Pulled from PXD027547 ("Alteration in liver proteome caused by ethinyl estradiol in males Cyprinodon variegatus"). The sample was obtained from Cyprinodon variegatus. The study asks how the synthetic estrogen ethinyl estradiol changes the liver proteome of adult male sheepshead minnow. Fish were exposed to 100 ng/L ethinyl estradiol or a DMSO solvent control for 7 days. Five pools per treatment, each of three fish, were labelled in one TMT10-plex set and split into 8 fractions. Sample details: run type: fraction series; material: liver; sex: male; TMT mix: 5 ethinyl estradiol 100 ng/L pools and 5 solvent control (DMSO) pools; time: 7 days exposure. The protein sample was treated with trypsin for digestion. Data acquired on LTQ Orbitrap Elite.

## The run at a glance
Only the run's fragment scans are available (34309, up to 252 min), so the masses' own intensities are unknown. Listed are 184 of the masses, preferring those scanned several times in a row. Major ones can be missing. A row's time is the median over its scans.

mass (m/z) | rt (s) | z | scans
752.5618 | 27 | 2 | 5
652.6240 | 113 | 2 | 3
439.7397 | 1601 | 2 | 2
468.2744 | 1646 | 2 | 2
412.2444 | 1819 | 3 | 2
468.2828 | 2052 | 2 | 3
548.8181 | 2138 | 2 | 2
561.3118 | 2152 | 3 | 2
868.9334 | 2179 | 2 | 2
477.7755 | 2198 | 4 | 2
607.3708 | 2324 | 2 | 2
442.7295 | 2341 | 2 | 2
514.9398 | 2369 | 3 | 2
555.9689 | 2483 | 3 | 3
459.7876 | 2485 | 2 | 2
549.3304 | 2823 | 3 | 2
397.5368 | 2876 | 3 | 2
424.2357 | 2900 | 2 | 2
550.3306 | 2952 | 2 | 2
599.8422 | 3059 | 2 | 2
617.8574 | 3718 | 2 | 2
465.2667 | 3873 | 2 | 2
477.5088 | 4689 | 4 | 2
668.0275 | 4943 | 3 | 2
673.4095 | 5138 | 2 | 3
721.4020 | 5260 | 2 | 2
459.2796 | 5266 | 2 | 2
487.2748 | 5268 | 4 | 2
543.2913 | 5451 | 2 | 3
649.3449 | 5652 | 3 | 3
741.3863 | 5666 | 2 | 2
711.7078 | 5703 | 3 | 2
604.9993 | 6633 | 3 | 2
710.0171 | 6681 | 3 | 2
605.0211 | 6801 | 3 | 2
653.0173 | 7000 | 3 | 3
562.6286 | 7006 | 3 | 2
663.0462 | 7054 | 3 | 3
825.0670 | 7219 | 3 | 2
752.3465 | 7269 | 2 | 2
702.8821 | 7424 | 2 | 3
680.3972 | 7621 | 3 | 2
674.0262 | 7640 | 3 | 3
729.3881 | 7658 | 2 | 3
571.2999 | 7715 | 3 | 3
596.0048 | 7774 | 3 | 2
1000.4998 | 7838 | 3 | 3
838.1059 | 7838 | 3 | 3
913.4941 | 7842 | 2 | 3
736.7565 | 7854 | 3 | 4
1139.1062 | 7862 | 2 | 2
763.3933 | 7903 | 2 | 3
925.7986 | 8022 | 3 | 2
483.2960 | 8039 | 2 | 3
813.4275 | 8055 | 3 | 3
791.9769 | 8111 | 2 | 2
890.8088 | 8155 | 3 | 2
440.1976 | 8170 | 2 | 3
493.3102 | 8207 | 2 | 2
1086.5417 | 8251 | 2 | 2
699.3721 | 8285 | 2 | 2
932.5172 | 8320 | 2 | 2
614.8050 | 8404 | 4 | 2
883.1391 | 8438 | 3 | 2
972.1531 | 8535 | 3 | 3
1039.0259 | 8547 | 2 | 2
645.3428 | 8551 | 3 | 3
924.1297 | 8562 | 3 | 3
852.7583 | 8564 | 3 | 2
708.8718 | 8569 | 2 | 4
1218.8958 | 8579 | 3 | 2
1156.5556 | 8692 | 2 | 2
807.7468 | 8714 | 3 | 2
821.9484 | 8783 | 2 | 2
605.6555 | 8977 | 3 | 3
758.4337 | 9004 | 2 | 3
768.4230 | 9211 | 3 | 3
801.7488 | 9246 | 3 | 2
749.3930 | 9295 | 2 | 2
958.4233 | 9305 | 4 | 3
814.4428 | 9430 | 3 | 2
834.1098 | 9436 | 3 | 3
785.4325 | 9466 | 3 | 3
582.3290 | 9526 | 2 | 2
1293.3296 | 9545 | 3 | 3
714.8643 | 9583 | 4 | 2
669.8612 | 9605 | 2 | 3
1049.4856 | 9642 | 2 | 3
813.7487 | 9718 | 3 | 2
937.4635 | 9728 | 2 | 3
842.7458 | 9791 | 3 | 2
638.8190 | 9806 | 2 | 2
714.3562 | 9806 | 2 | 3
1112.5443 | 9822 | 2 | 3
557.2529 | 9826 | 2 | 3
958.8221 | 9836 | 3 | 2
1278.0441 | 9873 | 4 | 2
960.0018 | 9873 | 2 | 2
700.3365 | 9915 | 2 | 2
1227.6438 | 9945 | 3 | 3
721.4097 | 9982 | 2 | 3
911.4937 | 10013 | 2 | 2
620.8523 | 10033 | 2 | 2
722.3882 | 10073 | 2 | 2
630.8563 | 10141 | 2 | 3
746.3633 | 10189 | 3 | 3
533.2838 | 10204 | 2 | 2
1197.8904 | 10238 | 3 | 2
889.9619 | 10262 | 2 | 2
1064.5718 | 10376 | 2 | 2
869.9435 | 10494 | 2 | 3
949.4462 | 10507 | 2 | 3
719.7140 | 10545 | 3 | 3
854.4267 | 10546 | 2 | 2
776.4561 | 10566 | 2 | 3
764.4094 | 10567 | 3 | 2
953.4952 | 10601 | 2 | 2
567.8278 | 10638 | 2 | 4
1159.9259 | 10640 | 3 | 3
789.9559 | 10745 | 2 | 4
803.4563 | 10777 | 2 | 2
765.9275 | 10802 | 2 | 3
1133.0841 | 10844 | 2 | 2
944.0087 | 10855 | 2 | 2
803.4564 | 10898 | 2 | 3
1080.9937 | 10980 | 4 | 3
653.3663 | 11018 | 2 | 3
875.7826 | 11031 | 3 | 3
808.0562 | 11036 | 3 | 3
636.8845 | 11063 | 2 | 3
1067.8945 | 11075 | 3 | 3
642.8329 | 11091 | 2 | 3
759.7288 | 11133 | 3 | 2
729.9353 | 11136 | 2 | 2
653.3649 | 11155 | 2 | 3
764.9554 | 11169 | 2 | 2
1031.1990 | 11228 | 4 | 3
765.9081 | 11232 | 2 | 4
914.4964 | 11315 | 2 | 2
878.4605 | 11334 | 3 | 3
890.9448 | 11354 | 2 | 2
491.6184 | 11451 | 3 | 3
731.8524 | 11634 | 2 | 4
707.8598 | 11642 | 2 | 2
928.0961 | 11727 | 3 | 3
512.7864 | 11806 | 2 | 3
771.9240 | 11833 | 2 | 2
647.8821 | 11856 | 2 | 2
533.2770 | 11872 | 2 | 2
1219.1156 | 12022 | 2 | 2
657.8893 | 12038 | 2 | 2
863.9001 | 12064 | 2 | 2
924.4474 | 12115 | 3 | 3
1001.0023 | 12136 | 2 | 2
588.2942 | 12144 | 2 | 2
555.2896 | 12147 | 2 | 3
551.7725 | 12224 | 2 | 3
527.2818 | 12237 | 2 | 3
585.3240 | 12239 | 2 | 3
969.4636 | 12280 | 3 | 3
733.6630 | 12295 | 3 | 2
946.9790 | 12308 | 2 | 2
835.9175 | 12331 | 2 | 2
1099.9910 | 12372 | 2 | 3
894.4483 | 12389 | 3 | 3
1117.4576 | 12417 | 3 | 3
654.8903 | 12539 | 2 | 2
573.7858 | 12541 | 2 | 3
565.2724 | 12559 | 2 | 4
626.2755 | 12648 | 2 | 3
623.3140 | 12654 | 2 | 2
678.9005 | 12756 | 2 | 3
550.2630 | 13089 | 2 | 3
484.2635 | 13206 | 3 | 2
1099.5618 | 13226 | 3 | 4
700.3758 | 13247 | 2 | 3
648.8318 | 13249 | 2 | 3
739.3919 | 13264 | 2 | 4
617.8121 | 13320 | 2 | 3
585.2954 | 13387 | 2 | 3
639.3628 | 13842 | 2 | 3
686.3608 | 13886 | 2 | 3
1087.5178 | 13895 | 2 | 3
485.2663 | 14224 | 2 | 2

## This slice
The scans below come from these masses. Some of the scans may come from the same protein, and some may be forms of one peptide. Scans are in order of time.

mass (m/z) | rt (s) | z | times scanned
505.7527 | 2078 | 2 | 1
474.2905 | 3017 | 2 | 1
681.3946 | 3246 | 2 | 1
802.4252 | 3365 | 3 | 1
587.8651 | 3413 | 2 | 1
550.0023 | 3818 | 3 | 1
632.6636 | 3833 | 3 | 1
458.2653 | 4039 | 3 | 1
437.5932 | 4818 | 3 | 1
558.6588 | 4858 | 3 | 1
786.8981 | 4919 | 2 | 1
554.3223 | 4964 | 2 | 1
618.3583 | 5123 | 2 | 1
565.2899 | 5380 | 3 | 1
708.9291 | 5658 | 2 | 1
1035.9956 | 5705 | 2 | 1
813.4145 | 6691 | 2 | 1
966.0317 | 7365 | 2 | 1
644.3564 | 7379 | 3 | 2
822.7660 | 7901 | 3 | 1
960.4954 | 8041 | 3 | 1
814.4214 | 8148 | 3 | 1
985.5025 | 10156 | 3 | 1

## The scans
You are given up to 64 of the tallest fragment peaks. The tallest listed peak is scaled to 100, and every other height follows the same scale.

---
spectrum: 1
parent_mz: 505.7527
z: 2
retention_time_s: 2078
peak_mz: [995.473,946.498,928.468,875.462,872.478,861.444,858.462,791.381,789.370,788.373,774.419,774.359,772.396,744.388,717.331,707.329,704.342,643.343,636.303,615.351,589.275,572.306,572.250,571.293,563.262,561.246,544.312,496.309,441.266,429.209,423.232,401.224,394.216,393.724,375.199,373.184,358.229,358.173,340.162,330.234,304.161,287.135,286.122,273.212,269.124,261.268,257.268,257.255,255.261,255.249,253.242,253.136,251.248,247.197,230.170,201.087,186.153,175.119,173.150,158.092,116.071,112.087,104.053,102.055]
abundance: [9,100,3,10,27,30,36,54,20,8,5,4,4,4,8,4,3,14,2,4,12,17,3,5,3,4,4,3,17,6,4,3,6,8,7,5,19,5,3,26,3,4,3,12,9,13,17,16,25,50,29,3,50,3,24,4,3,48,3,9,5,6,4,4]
Fragment ions: none
First choice: unidentified

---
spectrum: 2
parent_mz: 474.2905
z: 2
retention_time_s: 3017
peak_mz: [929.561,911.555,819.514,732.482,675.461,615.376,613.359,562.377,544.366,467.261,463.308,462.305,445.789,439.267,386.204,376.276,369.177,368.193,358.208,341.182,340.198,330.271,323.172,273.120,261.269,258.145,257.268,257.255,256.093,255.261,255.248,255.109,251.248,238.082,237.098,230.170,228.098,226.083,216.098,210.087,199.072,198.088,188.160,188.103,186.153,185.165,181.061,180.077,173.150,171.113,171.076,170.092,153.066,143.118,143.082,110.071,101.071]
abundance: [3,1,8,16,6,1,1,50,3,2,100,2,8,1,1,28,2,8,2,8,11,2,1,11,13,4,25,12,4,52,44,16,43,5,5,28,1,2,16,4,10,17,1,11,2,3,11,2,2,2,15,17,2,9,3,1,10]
Fragment ions: 101.071 (a1); 143.118 (internal GL-28); 171.113 (internal GL); 188.103 (a2); 198.088 (b2-18); 199.072 (b2-17); 216.098 (b2); 230.170 (intact tag); 255.109 (b3-18); 256.093 (b3-17); 258.145 (internal SGL); 273.120 (b3); 358.208 (a4); 368.193 (b4-18); 369.177 (b4-17); 376.276 (y1); 386.204 (b4); 463.308 (y2); 467.261 (b5-18); 544.366 (y3-18); 562.377 (y3); 675.461 (y4); 732.482 (y5); 819.514 (y6)
First choice: QSGLVSK(+229.16) 0.99

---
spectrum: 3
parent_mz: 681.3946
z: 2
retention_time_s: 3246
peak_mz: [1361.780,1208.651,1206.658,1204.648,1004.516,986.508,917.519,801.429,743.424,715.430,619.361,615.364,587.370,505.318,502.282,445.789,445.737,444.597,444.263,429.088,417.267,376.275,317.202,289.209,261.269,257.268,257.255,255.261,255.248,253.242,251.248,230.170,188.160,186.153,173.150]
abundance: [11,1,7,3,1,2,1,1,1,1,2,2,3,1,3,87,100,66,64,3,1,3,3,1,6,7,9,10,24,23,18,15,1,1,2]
Fragment ions: 230.170 (intact tag); 289.209 (a1); 317.202 (b1); 376.275 (y1); 417.267 (a2); 502.282 (b3); 505.318 (y2); 587.370 (a4); 615.364 (b4); 619.361 (y3); 715.430 (a5); 743.424 (b5); 917.519 (y6); 986.508 (b7); 1361.780 (p)
First choice: (+229.16)-SQGLQNEK(+229.16) 0.90

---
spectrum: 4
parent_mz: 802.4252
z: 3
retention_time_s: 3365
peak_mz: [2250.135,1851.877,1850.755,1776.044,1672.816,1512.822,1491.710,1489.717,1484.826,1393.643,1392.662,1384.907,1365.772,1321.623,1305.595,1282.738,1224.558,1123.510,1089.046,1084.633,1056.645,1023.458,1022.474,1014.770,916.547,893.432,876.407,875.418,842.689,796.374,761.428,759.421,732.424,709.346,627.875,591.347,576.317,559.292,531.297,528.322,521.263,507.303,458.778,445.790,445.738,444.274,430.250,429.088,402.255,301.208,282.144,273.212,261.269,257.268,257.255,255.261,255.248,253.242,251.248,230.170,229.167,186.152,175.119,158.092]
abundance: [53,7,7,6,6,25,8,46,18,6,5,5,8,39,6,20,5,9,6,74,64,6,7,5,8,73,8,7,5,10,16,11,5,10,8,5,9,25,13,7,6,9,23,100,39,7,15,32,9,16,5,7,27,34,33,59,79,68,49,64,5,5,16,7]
Fragment ions: 158.092 (y1-17); 175.119 (y1); 230.170 (intact tag); 273.212 (a1); 301.208 (b1); 402.255 (a2); 430.250 (b2); 458.778 (b4^2); 507.303 (b5^2); 521.263 (y5); 531.297 (a3); 559.292 (b3); 591.347 (b7^2); 709.346 (y7); 796.374 (y8); 875.418 (y9-18); 876.407 (y9-17); 893.432 (y9); 916.547 (b4); 1022.474 (y10); 1056.645 (a6); 1084.633 (b6); 1123.510 (y11); 1224.558 (y12); 1282.738 (b8); 1321.623 (y13); 1365.772 (b9-18); 1392.662 (y14); 1484.826 (a10); 1489.717 (y15); 1512.822 (b10)
First choice: (+229.16)-AEEK(+229.16)PAPTTEPSSTTSGTR 0.99

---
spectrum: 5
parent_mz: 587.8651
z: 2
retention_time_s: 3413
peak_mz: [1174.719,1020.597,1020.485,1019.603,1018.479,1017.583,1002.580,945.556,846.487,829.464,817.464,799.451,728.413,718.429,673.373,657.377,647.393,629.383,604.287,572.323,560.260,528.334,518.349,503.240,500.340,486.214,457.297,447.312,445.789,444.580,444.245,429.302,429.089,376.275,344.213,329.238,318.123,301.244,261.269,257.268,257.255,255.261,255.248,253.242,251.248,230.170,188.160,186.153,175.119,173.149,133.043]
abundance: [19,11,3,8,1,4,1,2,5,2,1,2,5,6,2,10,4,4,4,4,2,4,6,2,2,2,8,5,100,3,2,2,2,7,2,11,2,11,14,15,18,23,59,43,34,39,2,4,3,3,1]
Fragment ions: 230.170 (intact tag); 301.244 (a1); 329.238 (b1); 376.275 (y1); 429.302 (a2); 447.312 (y2); 457.297 (b2); 500.340 (a3); 518.349 (y3); 528.334 (b3); 629.383 (y4-18); 647.393 (y4); 657.377 (b4); 718.429 (y5); 728.413 (b5); 799.451 (b6); 829.464 (y6-17); 846.487 (y6); 1174.719 (p)
First choice: (+229.16)-VQAEAAK(+229.16) 0.99
Probably co-isolated: (+229.16)-NLDTPAC(+57.02)R (2+, m/z 588.31): 175.119 (y1); 503.240 (y4); 572.323 (b3); 604.287 (y5); 673.373 (b4)

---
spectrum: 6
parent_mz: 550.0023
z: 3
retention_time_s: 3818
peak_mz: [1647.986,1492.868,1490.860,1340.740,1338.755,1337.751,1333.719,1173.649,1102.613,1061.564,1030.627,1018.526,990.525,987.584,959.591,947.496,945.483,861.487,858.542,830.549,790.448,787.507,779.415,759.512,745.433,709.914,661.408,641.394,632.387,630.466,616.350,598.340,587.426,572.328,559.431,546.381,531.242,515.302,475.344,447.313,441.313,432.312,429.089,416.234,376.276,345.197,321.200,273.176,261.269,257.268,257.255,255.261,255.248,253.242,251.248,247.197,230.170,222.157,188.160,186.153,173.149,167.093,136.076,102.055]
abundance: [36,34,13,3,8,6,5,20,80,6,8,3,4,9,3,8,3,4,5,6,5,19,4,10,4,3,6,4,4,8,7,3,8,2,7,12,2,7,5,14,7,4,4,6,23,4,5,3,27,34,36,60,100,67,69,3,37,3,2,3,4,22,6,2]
Fragment ions: 102.055 (imm(E)); 230.170 (intact tag); 376.276 (y1); 475.344 (y2); 546.381 (y3); 559.431 (a1); 587.426 (b1); 630.466 (a2); 661.408 (y4); 759.512 (a3); 787.507 (b3); 790.448 (y5); 830.549 (a4); 858.542 (b4); 861.487 (y6); 959.591 (a5); 987.584 (b5); 990.525 (y7); 1061.564 (y8); 1102.613 (b6); 1173.649 (b7); 1647.986 (p)
First choice: (+229.16)-K(+229.16)AEAEDAVK(+229.16) 0.99

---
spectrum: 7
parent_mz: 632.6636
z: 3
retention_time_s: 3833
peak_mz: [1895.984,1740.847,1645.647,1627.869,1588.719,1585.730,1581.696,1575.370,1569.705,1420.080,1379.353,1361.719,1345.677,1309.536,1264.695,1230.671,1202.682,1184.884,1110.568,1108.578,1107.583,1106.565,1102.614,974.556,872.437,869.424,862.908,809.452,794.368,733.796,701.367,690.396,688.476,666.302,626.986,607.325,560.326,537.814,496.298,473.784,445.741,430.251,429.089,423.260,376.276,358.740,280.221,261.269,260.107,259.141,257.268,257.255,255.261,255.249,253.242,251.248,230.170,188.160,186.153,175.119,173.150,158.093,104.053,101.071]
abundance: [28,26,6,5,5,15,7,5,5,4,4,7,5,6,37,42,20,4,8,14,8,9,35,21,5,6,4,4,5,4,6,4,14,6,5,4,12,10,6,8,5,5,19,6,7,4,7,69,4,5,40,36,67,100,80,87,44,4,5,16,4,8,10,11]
Fragment ions: 101.071 (imm(Q)); 104.053 (imm(M)); 158.093 (y1-17); 175.119 (y1); 230.170 (intact tag); 259.141 (y2-17); 358.740 (b2^2); 423.260 (b3^2); 607.325 (b6-17^2); 626.986 (p-17^3); 666.302 (y5); 688.476 (a2); 794.368 (y6); 974.556 (b4); 1102.614 (b5); 1202.682 (a6); 1230.671 (b6); 1361.719 (b7)
First choice: (+229.16)-K(+229.16)EEEQQMMQTR 0.99

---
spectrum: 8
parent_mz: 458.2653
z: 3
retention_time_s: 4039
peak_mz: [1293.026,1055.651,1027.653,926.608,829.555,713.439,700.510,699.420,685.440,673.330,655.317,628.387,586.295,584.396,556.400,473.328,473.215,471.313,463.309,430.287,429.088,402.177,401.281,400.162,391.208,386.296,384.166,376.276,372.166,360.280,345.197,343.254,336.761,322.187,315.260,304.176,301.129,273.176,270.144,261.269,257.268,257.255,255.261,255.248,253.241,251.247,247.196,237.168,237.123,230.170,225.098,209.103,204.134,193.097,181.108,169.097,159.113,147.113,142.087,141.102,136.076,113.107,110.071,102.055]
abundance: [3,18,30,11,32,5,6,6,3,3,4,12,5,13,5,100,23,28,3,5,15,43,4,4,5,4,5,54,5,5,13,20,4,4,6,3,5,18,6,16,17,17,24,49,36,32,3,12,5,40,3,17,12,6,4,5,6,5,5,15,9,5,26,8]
Fragment ions: 110.071 (imm(H)); 136.076 (imm(Y)); 230.170 (intact tag); 237.123 (a2); 237.168 (y2^2); 322.187 (internal HAL); 372.166 (internal YHA); 376.276 (y1); 384.166 (b3-18); 402.177 (b3); 473.215 (b4); 473.328 (y2); 586.295 (b5); 655.317 (b6-18); 673.330 (b6)
First choice: TYHALSNLPK(+229.16) 0.99

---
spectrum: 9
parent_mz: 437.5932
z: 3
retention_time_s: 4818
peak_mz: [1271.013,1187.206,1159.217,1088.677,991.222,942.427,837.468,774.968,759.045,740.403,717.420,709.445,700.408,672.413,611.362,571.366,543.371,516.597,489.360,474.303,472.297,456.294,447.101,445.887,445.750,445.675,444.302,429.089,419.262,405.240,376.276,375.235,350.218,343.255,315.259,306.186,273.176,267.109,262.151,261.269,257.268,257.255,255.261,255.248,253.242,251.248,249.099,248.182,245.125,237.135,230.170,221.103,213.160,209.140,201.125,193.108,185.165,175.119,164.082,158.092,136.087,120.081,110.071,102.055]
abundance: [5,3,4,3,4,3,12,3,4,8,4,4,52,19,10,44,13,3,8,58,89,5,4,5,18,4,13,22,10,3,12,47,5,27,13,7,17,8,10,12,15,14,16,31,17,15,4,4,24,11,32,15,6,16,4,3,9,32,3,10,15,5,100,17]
Fragment ions: 102.055 (imm(E)); 110.071 (imm(H)); 158.092 (y1-17); 175.119 (y1); 185.165 (internal VI-28); 201.125 (internal IS); 209.140 (internal HV-28); 213.160 (internal VI); 230.170 (intact tag); 237.135 (internal HV); 245.125 (y2-17); 249.099 (internal EH-18); 262.151 (y2); 267.109 (internal EH); 306.186 (y5^2); 315.259 (a1); 343.255 (b1); 350.218 (internal HVI); 375.235 (y3); 444.302 (a2); 456.294 (y4-18); 472.297 (b2); 474.303 (y4); 543.371 (a3); 571.366 (b3); 611.362 (y5); 672.413 (a4); 700.408 (b4); 740.403 (y6); 837.468 (b5)
First choice: (+229.16)-IEVEHVISR 0.99

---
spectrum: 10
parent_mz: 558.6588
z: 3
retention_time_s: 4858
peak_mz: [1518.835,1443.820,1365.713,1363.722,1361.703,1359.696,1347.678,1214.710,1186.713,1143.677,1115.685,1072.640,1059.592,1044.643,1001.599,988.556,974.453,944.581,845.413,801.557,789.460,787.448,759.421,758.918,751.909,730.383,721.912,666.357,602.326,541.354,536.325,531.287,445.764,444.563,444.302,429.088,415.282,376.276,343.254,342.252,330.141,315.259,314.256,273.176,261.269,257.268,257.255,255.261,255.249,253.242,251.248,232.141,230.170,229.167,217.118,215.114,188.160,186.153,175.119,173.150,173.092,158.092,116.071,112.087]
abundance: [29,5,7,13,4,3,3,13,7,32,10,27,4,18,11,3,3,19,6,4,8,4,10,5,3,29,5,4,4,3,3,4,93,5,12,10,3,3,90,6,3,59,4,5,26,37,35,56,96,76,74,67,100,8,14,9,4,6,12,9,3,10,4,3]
Fragment ions: 112.087 (imm(R-17)); 158.092 (y1-17); 175.119 (y1); 215.114 (y2-17); 230.170 (intact tag); 232.141 (y2); 315.259 (a1); 330.141 (y3-17); 343.254 (b1); 415.282 (b3^2); 531.287 (y5); 602.326 (y6); 666.357 (y11^2); 721.912 (b10^2); 730.383 (y8); 801.557 (a3); 845.413 (y9); 944.581 (b4); 974.453 (y10); 1001.599 (b5); 1044.643 (a6); 1072.640 (b6); 1115.685 (a7); 1143.677 (b7); 1186.713 (a8); 1214.710 (b8)
First choice: (+229.16)-IK(+229.16)EDGAAALDGR 0.99

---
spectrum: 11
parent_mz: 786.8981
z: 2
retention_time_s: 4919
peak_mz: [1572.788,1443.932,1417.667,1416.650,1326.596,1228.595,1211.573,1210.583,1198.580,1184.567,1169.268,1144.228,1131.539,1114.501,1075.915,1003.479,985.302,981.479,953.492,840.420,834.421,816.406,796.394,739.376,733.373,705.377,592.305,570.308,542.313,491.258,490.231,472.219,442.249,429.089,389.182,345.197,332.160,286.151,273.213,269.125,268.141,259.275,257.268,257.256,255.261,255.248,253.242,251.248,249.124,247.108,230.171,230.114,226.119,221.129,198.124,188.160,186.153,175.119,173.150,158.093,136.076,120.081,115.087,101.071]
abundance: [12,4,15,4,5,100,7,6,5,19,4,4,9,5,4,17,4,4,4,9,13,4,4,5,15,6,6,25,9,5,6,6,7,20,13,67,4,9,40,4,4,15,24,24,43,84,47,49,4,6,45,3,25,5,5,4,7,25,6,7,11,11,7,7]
Fragment ions: 101.071 (imm(Q)); 120.081 (imm(F)); 136.076 (imm(Y)); 158.093 (y1-17); 175.119 (y1); 230.171 (intact tag); 286.151 (y2-17); 345.197 (b1); 389.182 (internal PQY); 442.249 (b2); 490.231 (internal PQYT); 491.258 (y4); 542.313 (a3); 570.308 (b3); 592.305 (y5); 705.377 (a4); 733.373 (b4); 739.376 (y6); 816.406 (b5-18); 834.421 (b5); 840.420 (y7); 953.492 (a6); 981.479 (b6); 1003.479 (y8); 1131.539 (y9); 1210.583 (y10-18); 1211.573 (y10-17); 1228.595 (y10); 1572.788 (p)
First choice: (+229.16)-DPQYTFTSTQR 0.99

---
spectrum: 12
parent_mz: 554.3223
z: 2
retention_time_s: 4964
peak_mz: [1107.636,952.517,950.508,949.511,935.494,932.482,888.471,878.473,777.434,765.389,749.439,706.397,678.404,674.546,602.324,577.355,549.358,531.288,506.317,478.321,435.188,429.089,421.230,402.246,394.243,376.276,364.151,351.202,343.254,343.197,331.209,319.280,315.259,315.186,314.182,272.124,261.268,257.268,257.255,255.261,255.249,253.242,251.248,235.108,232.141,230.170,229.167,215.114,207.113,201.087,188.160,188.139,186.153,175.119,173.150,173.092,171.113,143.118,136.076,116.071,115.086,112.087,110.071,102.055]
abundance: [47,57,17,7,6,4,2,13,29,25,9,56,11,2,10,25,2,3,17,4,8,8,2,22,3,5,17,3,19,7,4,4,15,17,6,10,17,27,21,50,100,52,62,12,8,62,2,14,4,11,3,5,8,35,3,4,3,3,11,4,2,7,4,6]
Fragment ions: 102.055 (imm(E)); 112.087 (imm(R-17)); 136.076 (imm(Y)); 175.119 (y1); 215.114 (y2-17); 230.170 (intact tag); 232.141 (y2); 272.124 (internal AEA); 314.182 (y3-17); 315.259 (a1); 331.209 (y3); 343.254 (b1); 364.151 (internal YAE); 402.246 (y4); 435.188 (internal YAEA); 478.321 (a2); 506.317 (b2); 531.288 (y5); 549.358 (a3); 577.355 (b3); 602.324 (y6); 678.404 (a4); 706.397 (b4); 749.439 (a5); 765.389 (y7); 777.434 (b5); 1107.636 (p)
First choice: (+229.16)-LYAEAVGR 0.99

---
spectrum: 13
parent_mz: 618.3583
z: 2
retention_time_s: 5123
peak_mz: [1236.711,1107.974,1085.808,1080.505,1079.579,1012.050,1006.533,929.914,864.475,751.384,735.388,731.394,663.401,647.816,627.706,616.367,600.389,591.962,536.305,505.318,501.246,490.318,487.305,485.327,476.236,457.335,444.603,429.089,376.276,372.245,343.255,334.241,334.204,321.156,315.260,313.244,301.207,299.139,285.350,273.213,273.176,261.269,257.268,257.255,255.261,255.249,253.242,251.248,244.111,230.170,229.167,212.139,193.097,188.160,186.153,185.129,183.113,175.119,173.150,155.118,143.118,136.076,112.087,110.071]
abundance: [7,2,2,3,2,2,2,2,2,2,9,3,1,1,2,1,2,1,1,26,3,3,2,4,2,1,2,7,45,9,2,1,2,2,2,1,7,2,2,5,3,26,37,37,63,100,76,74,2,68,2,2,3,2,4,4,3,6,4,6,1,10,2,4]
Fragment ions: 230.170 (intact tag); 273.213 (a1); 301.207 (b1); 372.245 (b2); 376.276 (y1); 457.335 (a3); 485.327 (b3); 487.305 (y2-18); 505.318 (y2); 616.367 (b4); 731.394 (b5); 751.384 (y4); 864.475 (y5)
First choice: (+229.16)-AALMDEK(+229.16) 0.98

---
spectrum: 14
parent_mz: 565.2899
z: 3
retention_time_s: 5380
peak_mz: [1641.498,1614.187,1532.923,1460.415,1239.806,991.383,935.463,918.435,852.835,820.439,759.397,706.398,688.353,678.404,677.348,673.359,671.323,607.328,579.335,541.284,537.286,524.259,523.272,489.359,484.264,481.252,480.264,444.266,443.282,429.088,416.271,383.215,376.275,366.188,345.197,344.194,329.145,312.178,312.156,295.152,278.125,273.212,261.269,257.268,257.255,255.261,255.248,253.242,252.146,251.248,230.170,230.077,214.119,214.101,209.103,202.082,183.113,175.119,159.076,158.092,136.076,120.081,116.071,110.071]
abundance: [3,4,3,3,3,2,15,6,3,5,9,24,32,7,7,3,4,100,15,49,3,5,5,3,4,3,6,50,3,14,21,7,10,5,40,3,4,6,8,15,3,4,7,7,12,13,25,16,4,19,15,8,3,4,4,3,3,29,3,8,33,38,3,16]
Fragment ions: 110.071 (imm(H)); 120.081 (imm(F)); 136.076 (imm(Y)); 158.092 (y1-17); 159.076 (internal GT); 175.119 (y1); 202.082 (internal ND-28); 209.103 (internal AH); 214.119 (internal VN); 230.077 (internal ND); 230.170 (intact tag); 295.152 (y2-17); 312.178 (y2); 329.145 (internal VND); 345.197 (b1); 366.188 (y3-17); 383.215 (y3); 416.271 (a2); 444.266 (b2); 484.264 (y4); 523.272 (y5-18); 524.259 (y5-17); 541.284 (y5); 579.335 (a3); 607.328 (b3); 671.323 (y6-17); 678.404 (a4); 688.353 (y6); 706.398 (b4); 759.397 (y7); 820.439 (b5); 918.435 (b6-17); 935.463 (b6)
First choice: (+229.16)-DVYVNDAFGTAHR 0.99

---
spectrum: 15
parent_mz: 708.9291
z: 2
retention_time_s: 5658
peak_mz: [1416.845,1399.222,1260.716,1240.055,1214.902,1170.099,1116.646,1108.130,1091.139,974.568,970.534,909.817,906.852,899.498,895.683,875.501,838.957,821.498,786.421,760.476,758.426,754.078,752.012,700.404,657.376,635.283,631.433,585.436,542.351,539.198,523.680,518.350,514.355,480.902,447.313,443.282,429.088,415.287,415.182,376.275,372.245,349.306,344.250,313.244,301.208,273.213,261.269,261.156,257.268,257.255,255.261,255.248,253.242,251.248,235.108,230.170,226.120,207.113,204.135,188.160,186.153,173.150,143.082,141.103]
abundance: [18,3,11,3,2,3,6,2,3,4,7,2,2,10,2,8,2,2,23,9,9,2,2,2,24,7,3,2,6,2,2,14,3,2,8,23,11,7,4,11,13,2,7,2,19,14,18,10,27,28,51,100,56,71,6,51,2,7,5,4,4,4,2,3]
Fragment ions: 230.170 (intact tag); 273.213 (a1); 301.208 (b1); 344.250 (a2); 372.245 (b2); 376.275 (y1); 415.182 (internal AVDE); 415.287 (a3); 443.282 (b3); 447.313 (y2); 514.355 (a4); 518.350 (y3); 542.351 (b4); 631.433 (y4); 657.376 (b5); 758.426 (a6); 760.476 (y5); 786.421 (b6); 875.501 (y6); 899.498 (b7); 970.534 (b8); 974.568 (y7); 1116.646 (y9); 1416.845 (p)
First choice: (+229.16)-AAAVDEIAAK(+229.16) 0.99

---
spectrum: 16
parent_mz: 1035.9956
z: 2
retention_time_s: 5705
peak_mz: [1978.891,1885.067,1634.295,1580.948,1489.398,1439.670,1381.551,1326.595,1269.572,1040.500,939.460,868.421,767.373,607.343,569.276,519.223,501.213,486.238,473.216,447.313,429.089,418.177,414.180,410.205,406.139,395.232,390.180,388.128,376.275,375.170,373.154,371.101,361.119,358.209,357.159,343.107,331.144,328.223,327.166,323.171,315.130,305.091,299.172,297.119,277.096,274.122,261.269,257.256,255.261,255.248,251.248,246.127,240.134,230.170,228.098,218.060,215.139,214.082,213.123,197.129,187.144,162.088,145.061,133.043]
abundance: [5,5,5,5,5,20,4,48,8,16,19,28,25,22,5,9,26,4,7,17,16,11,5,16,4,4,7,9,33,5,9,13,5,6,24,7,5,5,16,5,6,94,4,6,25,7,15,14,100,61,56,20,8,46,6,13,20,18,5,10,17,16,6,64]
Fragment ions: 133.043 (imm(C(cam))); 145.061 (b2); 230.170 (intact tag); 277.096 (a3); 305.091 (b3); 328.223 (internal ITI); 331.144 (internal GC(+57.02)I); 357.159 (internal C(+57.02)IT-18); 375.170 (internal C(+57.02)IT); 376.275 (y1); 390.180 (a4); 418.177 (b4); 447.313 (y2); 501.213 (b5-18); 519.223 (b5); 607.343 (y3); 767.373 (y4); 868.421 (y5); 939.460 (y6); 1040.500 (y7); 1269.572 (y10); 1326.595 (y11); 1439.670 (y12)
First choice: SGC(+57.02)ITIIGGGDTATC(+57.02)C(+57.02)AK(+229.16) 0.99

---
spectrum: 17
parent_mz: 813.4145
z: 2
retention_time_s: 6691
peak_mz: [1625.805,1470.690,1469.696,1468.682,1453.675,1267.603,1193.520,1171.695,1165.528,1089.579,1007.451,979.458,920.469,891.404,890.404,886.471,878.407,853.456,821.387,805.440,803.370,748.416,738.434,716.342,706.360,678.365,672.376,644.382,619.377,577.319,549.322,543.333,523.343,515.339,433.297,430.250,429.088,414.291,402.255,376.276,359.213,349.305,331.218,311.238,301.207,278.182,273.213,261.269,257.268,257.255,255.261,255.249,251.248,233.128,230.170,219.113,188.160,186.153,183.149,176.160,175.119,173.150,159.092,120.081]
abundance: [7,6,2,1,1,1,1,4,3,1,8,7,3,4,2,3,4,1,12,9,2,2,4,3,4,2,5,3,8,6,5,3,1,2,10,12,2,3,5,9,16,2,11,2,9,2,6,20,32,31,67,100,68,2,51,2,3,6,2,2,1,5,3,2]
Fragment ions: 120.081 (imm(F)); 159.092 (imm(W)); 230.170 (intact tag); 331.218 (a1); 359.213 (b1); 376.276 (y1); 402.255 (a2); 430.250 (b2); 433.297 (y2); 549.322 (a3); 577.319 (b3); 619.377 (y3); 678.365 (a4); 706.360 (b4); 748.416 (y4); 803.370 (b5-18); 805.440 (y5); 821.387 (b5); 878.407 (b6); 920.469 (y6); 979.458 (a7); 1007.451 (b7); 1165.528 (a8); 1193.520 (b8)
First choice: (+229.16)-EAFEDGEWGK(+229.16) 0.99

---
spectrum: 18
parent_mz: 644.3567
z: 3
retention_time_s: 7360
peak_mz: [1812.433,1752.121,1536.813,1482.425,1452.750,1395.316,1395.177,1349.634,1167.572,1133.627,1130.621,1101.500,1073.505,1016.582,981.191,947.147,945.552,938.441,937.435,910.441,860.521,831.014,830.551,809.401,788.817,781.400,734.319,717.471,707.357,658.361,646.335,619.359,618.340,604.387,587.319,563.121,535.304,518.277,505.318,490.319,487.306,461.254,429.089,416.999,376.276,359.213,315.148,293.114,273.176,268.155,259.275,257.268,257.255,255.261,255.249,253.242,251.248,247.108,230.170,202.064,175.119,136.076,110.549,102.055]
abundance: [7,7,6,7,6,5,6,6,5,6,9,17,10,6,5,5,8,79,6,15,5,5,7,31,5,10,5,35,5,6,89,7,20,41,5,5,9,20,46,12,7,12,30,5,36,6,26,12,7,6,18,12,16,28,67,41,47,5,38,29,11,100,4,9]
Fragment ions: 102.055 (imm(E)); 136.076 (imm(Y)); 230.170 (intact tag); 293.114 (internal YE); 376.276 (y1); 461.254 (b3); 487.306 (y2-18); 505.318 (y2); 518.277 (b4); 604.387 (y3); 618.340 (a5); 646.335 (b5); 717.471 (y4); 781.400 (a6); 809.401 (b6); 830.551 (y5); 910.441 (a7); 938.441 (b7); 1073.505 (a8); 1101.500 (b8)
First choice: (+229.16)-SSGGQYEYILVEK(+229.16) 0.99

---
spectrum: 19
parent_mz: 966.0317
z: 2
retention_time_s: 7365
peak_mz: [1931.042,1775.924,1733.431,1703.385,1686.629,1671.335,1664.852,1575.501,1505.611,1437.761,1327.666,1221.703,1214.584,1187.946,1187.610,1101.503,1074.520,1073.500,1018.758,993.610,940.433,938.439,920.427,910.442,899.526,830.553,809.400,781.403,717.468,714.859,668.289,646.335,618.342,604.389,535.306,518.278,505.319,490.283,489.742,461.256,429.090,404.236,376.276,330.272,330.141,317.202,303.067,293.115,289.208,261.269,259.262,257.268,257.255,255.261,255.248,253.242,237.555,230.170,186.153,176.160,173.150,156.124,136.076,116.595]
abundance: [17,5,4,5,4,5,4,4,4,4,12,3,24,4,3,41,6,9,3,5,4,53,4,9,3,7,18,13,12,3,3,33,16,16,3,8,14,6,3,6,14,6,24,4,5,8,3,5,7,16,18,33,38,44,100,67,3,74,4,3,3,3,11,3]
Same neutral mass as scan 18, at another charge and at about the same time. Recurring here: scan 18's b6, b7, b8, y1, y2, y3, y4 and y5.
Fragment ions: 136.076 (imm(Y)); 230.170 (intact tag); 289.208 (a1); 317.202 (b1); 330.141 (internal SGGQ); 376.276 (y1); 404.236 (b2); 461.256 (b3); 490.283 (a4); 505.319 (y2); 518.278 (b4); 604.389 (y3); 618.342 (a5); 646.335 (b5); 717.468 (y4); 781.403 (a6); 809.400 (b6); 830.553 (y5); 910.442 (a7); 920.427 (b7-18); 938.439 (b7); 993.610 (y6); 1101.503 (b8); 1214.584 (b9); 1327.666 (b10); 1931.042 (p)
First choice: (+229.16)-SSGGQYEYILVEK(+229.16) 0.99

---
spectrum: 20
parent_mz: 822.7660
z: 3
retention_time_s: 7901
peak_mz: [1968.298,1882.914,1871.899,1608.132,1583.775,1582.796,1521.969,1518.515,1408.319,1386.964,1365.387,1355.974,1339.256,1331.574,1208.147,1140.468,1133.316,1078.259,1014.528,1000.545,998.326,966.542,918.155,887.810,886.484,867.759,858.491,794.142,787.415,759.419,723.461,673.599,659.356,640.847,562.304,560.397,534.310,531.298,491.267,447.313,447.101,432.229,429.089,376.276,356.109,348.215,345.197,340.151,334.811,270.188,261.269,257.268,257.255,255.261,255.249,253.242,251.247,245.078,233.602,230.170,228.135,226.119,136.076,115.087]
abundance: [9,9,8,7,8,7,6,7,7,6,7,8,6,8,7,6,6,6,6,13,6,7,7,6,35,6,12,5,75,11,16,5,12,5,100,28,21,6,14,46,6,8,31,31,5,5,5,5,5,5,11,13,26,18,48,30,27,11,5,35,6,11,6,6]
Fragment ions: 136.076 (imm(Y)); 226.119 (internal PQ); 228.135 (internal QV); 230.170 (intact tag); 245.078 (internal ED); 376.276 (y1); 447.313 (y2); 491.267 (b3); 534.310 (a4); 560.397 (y3); 562.304 (b4); 659.356 (b5); 723.461 (y4); 759.419 (a6); 787.415 (b6); 858.491 (a7); 886.484 (b7); 966.542 (y6)
First choice: (+229.16)-SSSAPQVQEDEIDQYLAK(+229.16) 0.99

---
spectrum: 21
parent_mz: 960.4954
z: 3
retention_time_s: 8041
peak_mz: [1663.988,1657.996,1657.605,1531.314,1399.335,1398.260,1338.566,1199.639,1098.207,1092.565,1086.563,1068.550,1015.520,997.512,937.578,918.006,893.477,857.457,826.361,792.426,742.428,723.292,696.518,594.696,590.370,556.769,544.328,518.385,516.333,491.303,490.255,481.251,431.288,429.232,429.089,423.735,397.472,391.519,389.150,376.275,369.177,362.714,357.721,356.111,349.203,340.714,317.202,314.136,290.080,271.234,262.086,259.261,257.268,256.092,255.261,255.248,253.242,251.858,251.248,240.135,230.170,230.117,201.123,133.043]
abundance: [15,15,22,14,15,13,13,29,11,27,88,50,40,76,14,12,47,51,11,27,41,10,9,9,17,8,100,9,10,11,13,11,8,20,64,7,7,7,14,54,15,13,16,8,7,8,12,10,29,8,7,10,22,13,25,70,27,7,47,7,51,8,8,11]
Fragment ions: 133.043 (imm(C(cam))); 201.123 (internal SL); 230.170 (intact tag); 262.086 (internal C(+57.02)E-28); 290.080 (internal C(+57.02)E); 314.136 (internal PTD); 317.202 (b1); 376.275 (y1); 389.150 (internal C(+57.02)EV); 429.232 (internal EVSL); 491.303 (y2); 516.333 (a3); 544.328 (b3); 590.370 (y3); 742.428 (b5); 792.426 (y5); 857.457 (b6); 893.477 (y6); 997.512 (b8-18); 1015.520 (b8); 1068.550 (b9-18); 1086.563 (b9); 1092.565 (y8); 1199.639 (b10)
First choice: (+229.16)-SINPTDGTAIC(+57.02)EVSLAQTSDVDK(+229.16) 0.99

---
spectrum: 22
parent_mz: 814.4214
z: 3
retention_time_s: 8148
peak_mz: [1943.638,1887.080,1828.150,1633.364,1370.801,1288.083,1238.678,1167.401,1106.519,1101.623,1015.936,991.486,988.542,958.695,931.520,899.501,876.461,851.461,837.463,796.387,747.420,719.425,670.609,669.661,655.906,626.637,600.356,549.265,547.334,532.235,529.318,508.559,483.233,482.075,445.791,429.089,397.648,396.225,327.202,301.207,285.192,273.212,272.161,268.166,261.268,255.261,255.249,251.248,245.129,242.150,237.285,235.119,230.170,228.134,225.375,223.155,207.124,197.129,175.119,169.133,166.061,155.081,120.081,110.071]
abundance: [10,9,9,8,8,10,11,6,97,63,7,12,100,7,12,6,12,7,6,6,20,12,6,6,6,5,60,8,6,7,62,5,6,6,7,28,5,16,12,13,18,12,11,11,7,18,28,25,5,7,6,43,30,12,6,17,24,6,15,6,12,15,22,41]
Fragment ions: 110.071 (imm(H)); 120.081 (imm(F)); 175.119 (y1); 207.124 (internal PH-28); 228.134 (internal GAV); 230.170 (intact tag); 235.119 (internal PH); 242.150 (internal IGA); 272.161 (internal ITG); 273.212 (a1); 301.207 (b1); 327.202 (internal GAVV); 529.318 (b3); 532.235 (y5-17); 549.265 (y5); 600.356 (b4); 719.425 (a5); 747.420 (b5); 876.461 (b6); 931.520 (y9); 988.542 (y10); 991.486 (b7); 1101.623 (y11); 1106.519 (b8); 1238.678 (y12)
First choice: (+229.16)-ALDAFEDDPHIGAVVITGSER 0.99

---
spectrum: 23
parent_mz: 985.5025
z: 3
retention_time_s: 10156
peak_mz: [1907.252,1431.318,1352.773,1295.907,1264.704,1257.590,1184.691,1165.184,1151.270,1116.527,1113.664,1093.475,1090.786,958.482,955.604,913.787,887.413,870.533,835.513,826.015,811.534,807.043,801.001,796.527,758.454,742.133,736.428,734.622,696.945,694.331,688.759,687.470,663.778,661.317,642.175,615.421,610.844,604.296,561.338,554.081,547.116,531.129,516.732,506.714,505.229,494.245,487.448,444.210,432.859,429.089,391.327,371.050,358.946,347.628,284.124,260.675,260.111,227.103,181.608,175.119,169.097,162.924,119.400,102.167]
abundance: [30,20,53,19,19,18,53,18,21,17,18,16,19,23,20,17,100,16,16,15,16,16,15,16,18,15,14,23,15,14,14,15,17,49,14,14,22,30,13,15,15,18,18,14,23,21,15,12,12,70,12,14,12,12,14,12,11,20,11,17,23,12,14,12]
Fragment ions: 175.119 (y1); 284.124 (internal GPE); 505.229 (b2); 604.296 (b3); 661.317 (b4); 870.533 (y7); 887.413 (b6); 1113.664 (y10); 1184.691 (y11); 1257.590 (b10); 1352.773 (y13)
First choice: (+229.16)-DC(+57.02)VGPEVEAAC(+57.02)ANPAAGSVILLENLR 0.90

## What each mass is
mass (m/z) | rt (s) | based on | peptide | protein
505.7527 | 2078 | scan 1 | unlabelled | -
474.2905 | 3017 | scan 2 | QSGLVSK(+229.16) | Enoyl-CoA hydratase, mitochondrial (A0A3Q2FGB0)
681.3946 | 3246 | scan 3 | (+229.16)-SQGLQNEK(+229.16) | Myosin heavy chain 10 (A0A3Q2E8X8)
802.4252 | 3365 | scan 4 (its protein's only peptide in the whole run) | (+229.16)-AEEK(+229.16)PAPTTEPSSTTSGTR | UV excision repair protein RAD23 (A0A3Q2EG78) (rests on one peptide)
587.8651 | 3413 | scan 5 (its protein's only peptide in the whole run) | (+229.16)-VQAEAAK(+229.16) | Antifreeze protein type IV (A0A3Q2EI03) (rests on one peptide)
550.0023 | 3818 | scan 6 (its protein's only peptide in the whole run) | (+229.16)-K(+229.16)AEAEDAVK(+229.16) | ELAV-like protein (A0A3Q2D623) (rests on one peptide)
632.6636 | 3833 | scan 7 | (+229.16)-K(+229.16)EEEQQMMQTR | Myosin heavy chain 10 (A0A3Q2E8X8)
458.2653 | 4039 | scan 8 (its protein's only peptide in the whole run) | TYHALSNLPK(+229.16) | Proteasome 26S subunit, non-ATPase 11 (A0A3Q2FWU3) (rests on one peptide)
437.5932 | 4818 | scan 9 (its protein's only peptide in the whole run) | (+229.16)-IEVEHVISR | O-acyltransferase (A0A3Q2DJZ8) (rests on one peptide)
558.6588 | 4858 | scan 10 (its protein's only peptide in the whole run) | (+229.16)-IK(+229.16)EDGAAALDGR | Synaptojanin-2-binding protein (A0A3Q2GMA3) (rests on one peptide)
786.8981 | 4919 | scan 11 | (+229.16)-DPQYTFTSTQR | Nuclear protein localization protein 4 homolog (A0A3Q2DFR7)
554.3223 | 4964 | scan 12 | (+229.16)-LYAEAVGR | Phosphoglycerate kinase (A0A3Q2CFU7)
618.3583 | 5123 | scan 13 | (+229.16)-AALMDEK(+229.16) | Myosin heavy chain 10 (A0A3Q2E8X8)
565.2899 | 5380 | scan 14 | (+229.16)-DVYVNDAFGTAHR | Phosphoglycerate kinase (A0A3Q2CFU7)
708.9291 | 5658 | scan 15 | (+229.16)-AAAVDEIAAK(+229.16) | Nuclear protein localization protein 4 homolog (A0A3Q2DFR7)
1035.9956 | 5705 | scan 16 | SGC(+57.02)ITIIGGGDTATC(+57.02)C(+57.02)AK(+229.16) | Phosphoglycerate kinase (A0A3Q2CFU7)
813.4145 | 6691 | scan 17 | (+229.16)-EAFEDGEWGK(+229.16) | Aldehyde dehydrogenase domain-containing protein (A0A3Q2FSW7)
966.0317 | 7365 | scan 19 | (+229.16)-SSGGQYEYILVEK(+229.16) | Enoyl-CoA hydratase, mitochondrial (A0A3Q2FGB0)
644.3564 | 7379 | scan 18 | (+229.16)-SSGGQYEYILVEK(+229.16) | Enoyl-CoA hydratase, mitochondrial (A0A3Q2FGB0)
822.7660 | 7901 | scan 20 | (+229.16)-SSSAPQVQEDEIDQYLAK(+229.16) | Nuclear protein localization protein 4 homolog (A0A3Q2DFR7)
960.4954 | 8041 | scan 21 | (+229.16)-SINPTDGTAIC(+57.02)EVSLAQTSDVDK(+229.16) | Aldehyde dehydrogenase domain-containing protein (A0A3Q2FSW7)
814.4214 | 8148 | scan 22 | (+229.16)-ALDAFEDDPHIGAVVITGSER | Enoyl-CoA hydratase, mitochondrial (A0A3Q2FGB0)
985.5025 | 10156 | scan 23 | (+229.16)-DC(+57.02)VGPEVEAAC(+57.02)ANPAAGSVILLENLR | Phosphoglycerate kinase (A0A3Q2CFU7)

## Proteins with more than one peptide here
- Scans 2, 18, 19 and 22: 3 peptides of Enoyl-CoA hydratase, mitochondrial (A0A3Q2FGB0). These scans cover residues 29-41, 73-93 and 206-212 of its 291 residues.
- Scans 3, 7 and 13: 3 peptides of Myosin heavy chain 10 (A0A3Q2E8X8). These scans cover residues 938-945, 1088-1098 and 1725-1731 of its 1979 residues.
- Scans 11, 15 and 20: 3 peptides of Nuclear protein localization protein 4 homolog (A0A3Q2DFR7). These scans cover residues 119-136, 313-322 and 479-489 of its 628 residues.
- Scans 12, 14, 16 and 23: 4 peptides of Phosphoglycerate kinase (A0A3Q2CFU7). These scans cover residues 98-123, 159-171, 323-330 and 365-382 of its 417 residues.
- Scans 17 and 21: 2 peptides of Aldehyde dehydrogenase domain-containing protein (A0A3Q2FSW7). These scans cover residues 38-60 and 67-76 of its 216 residues.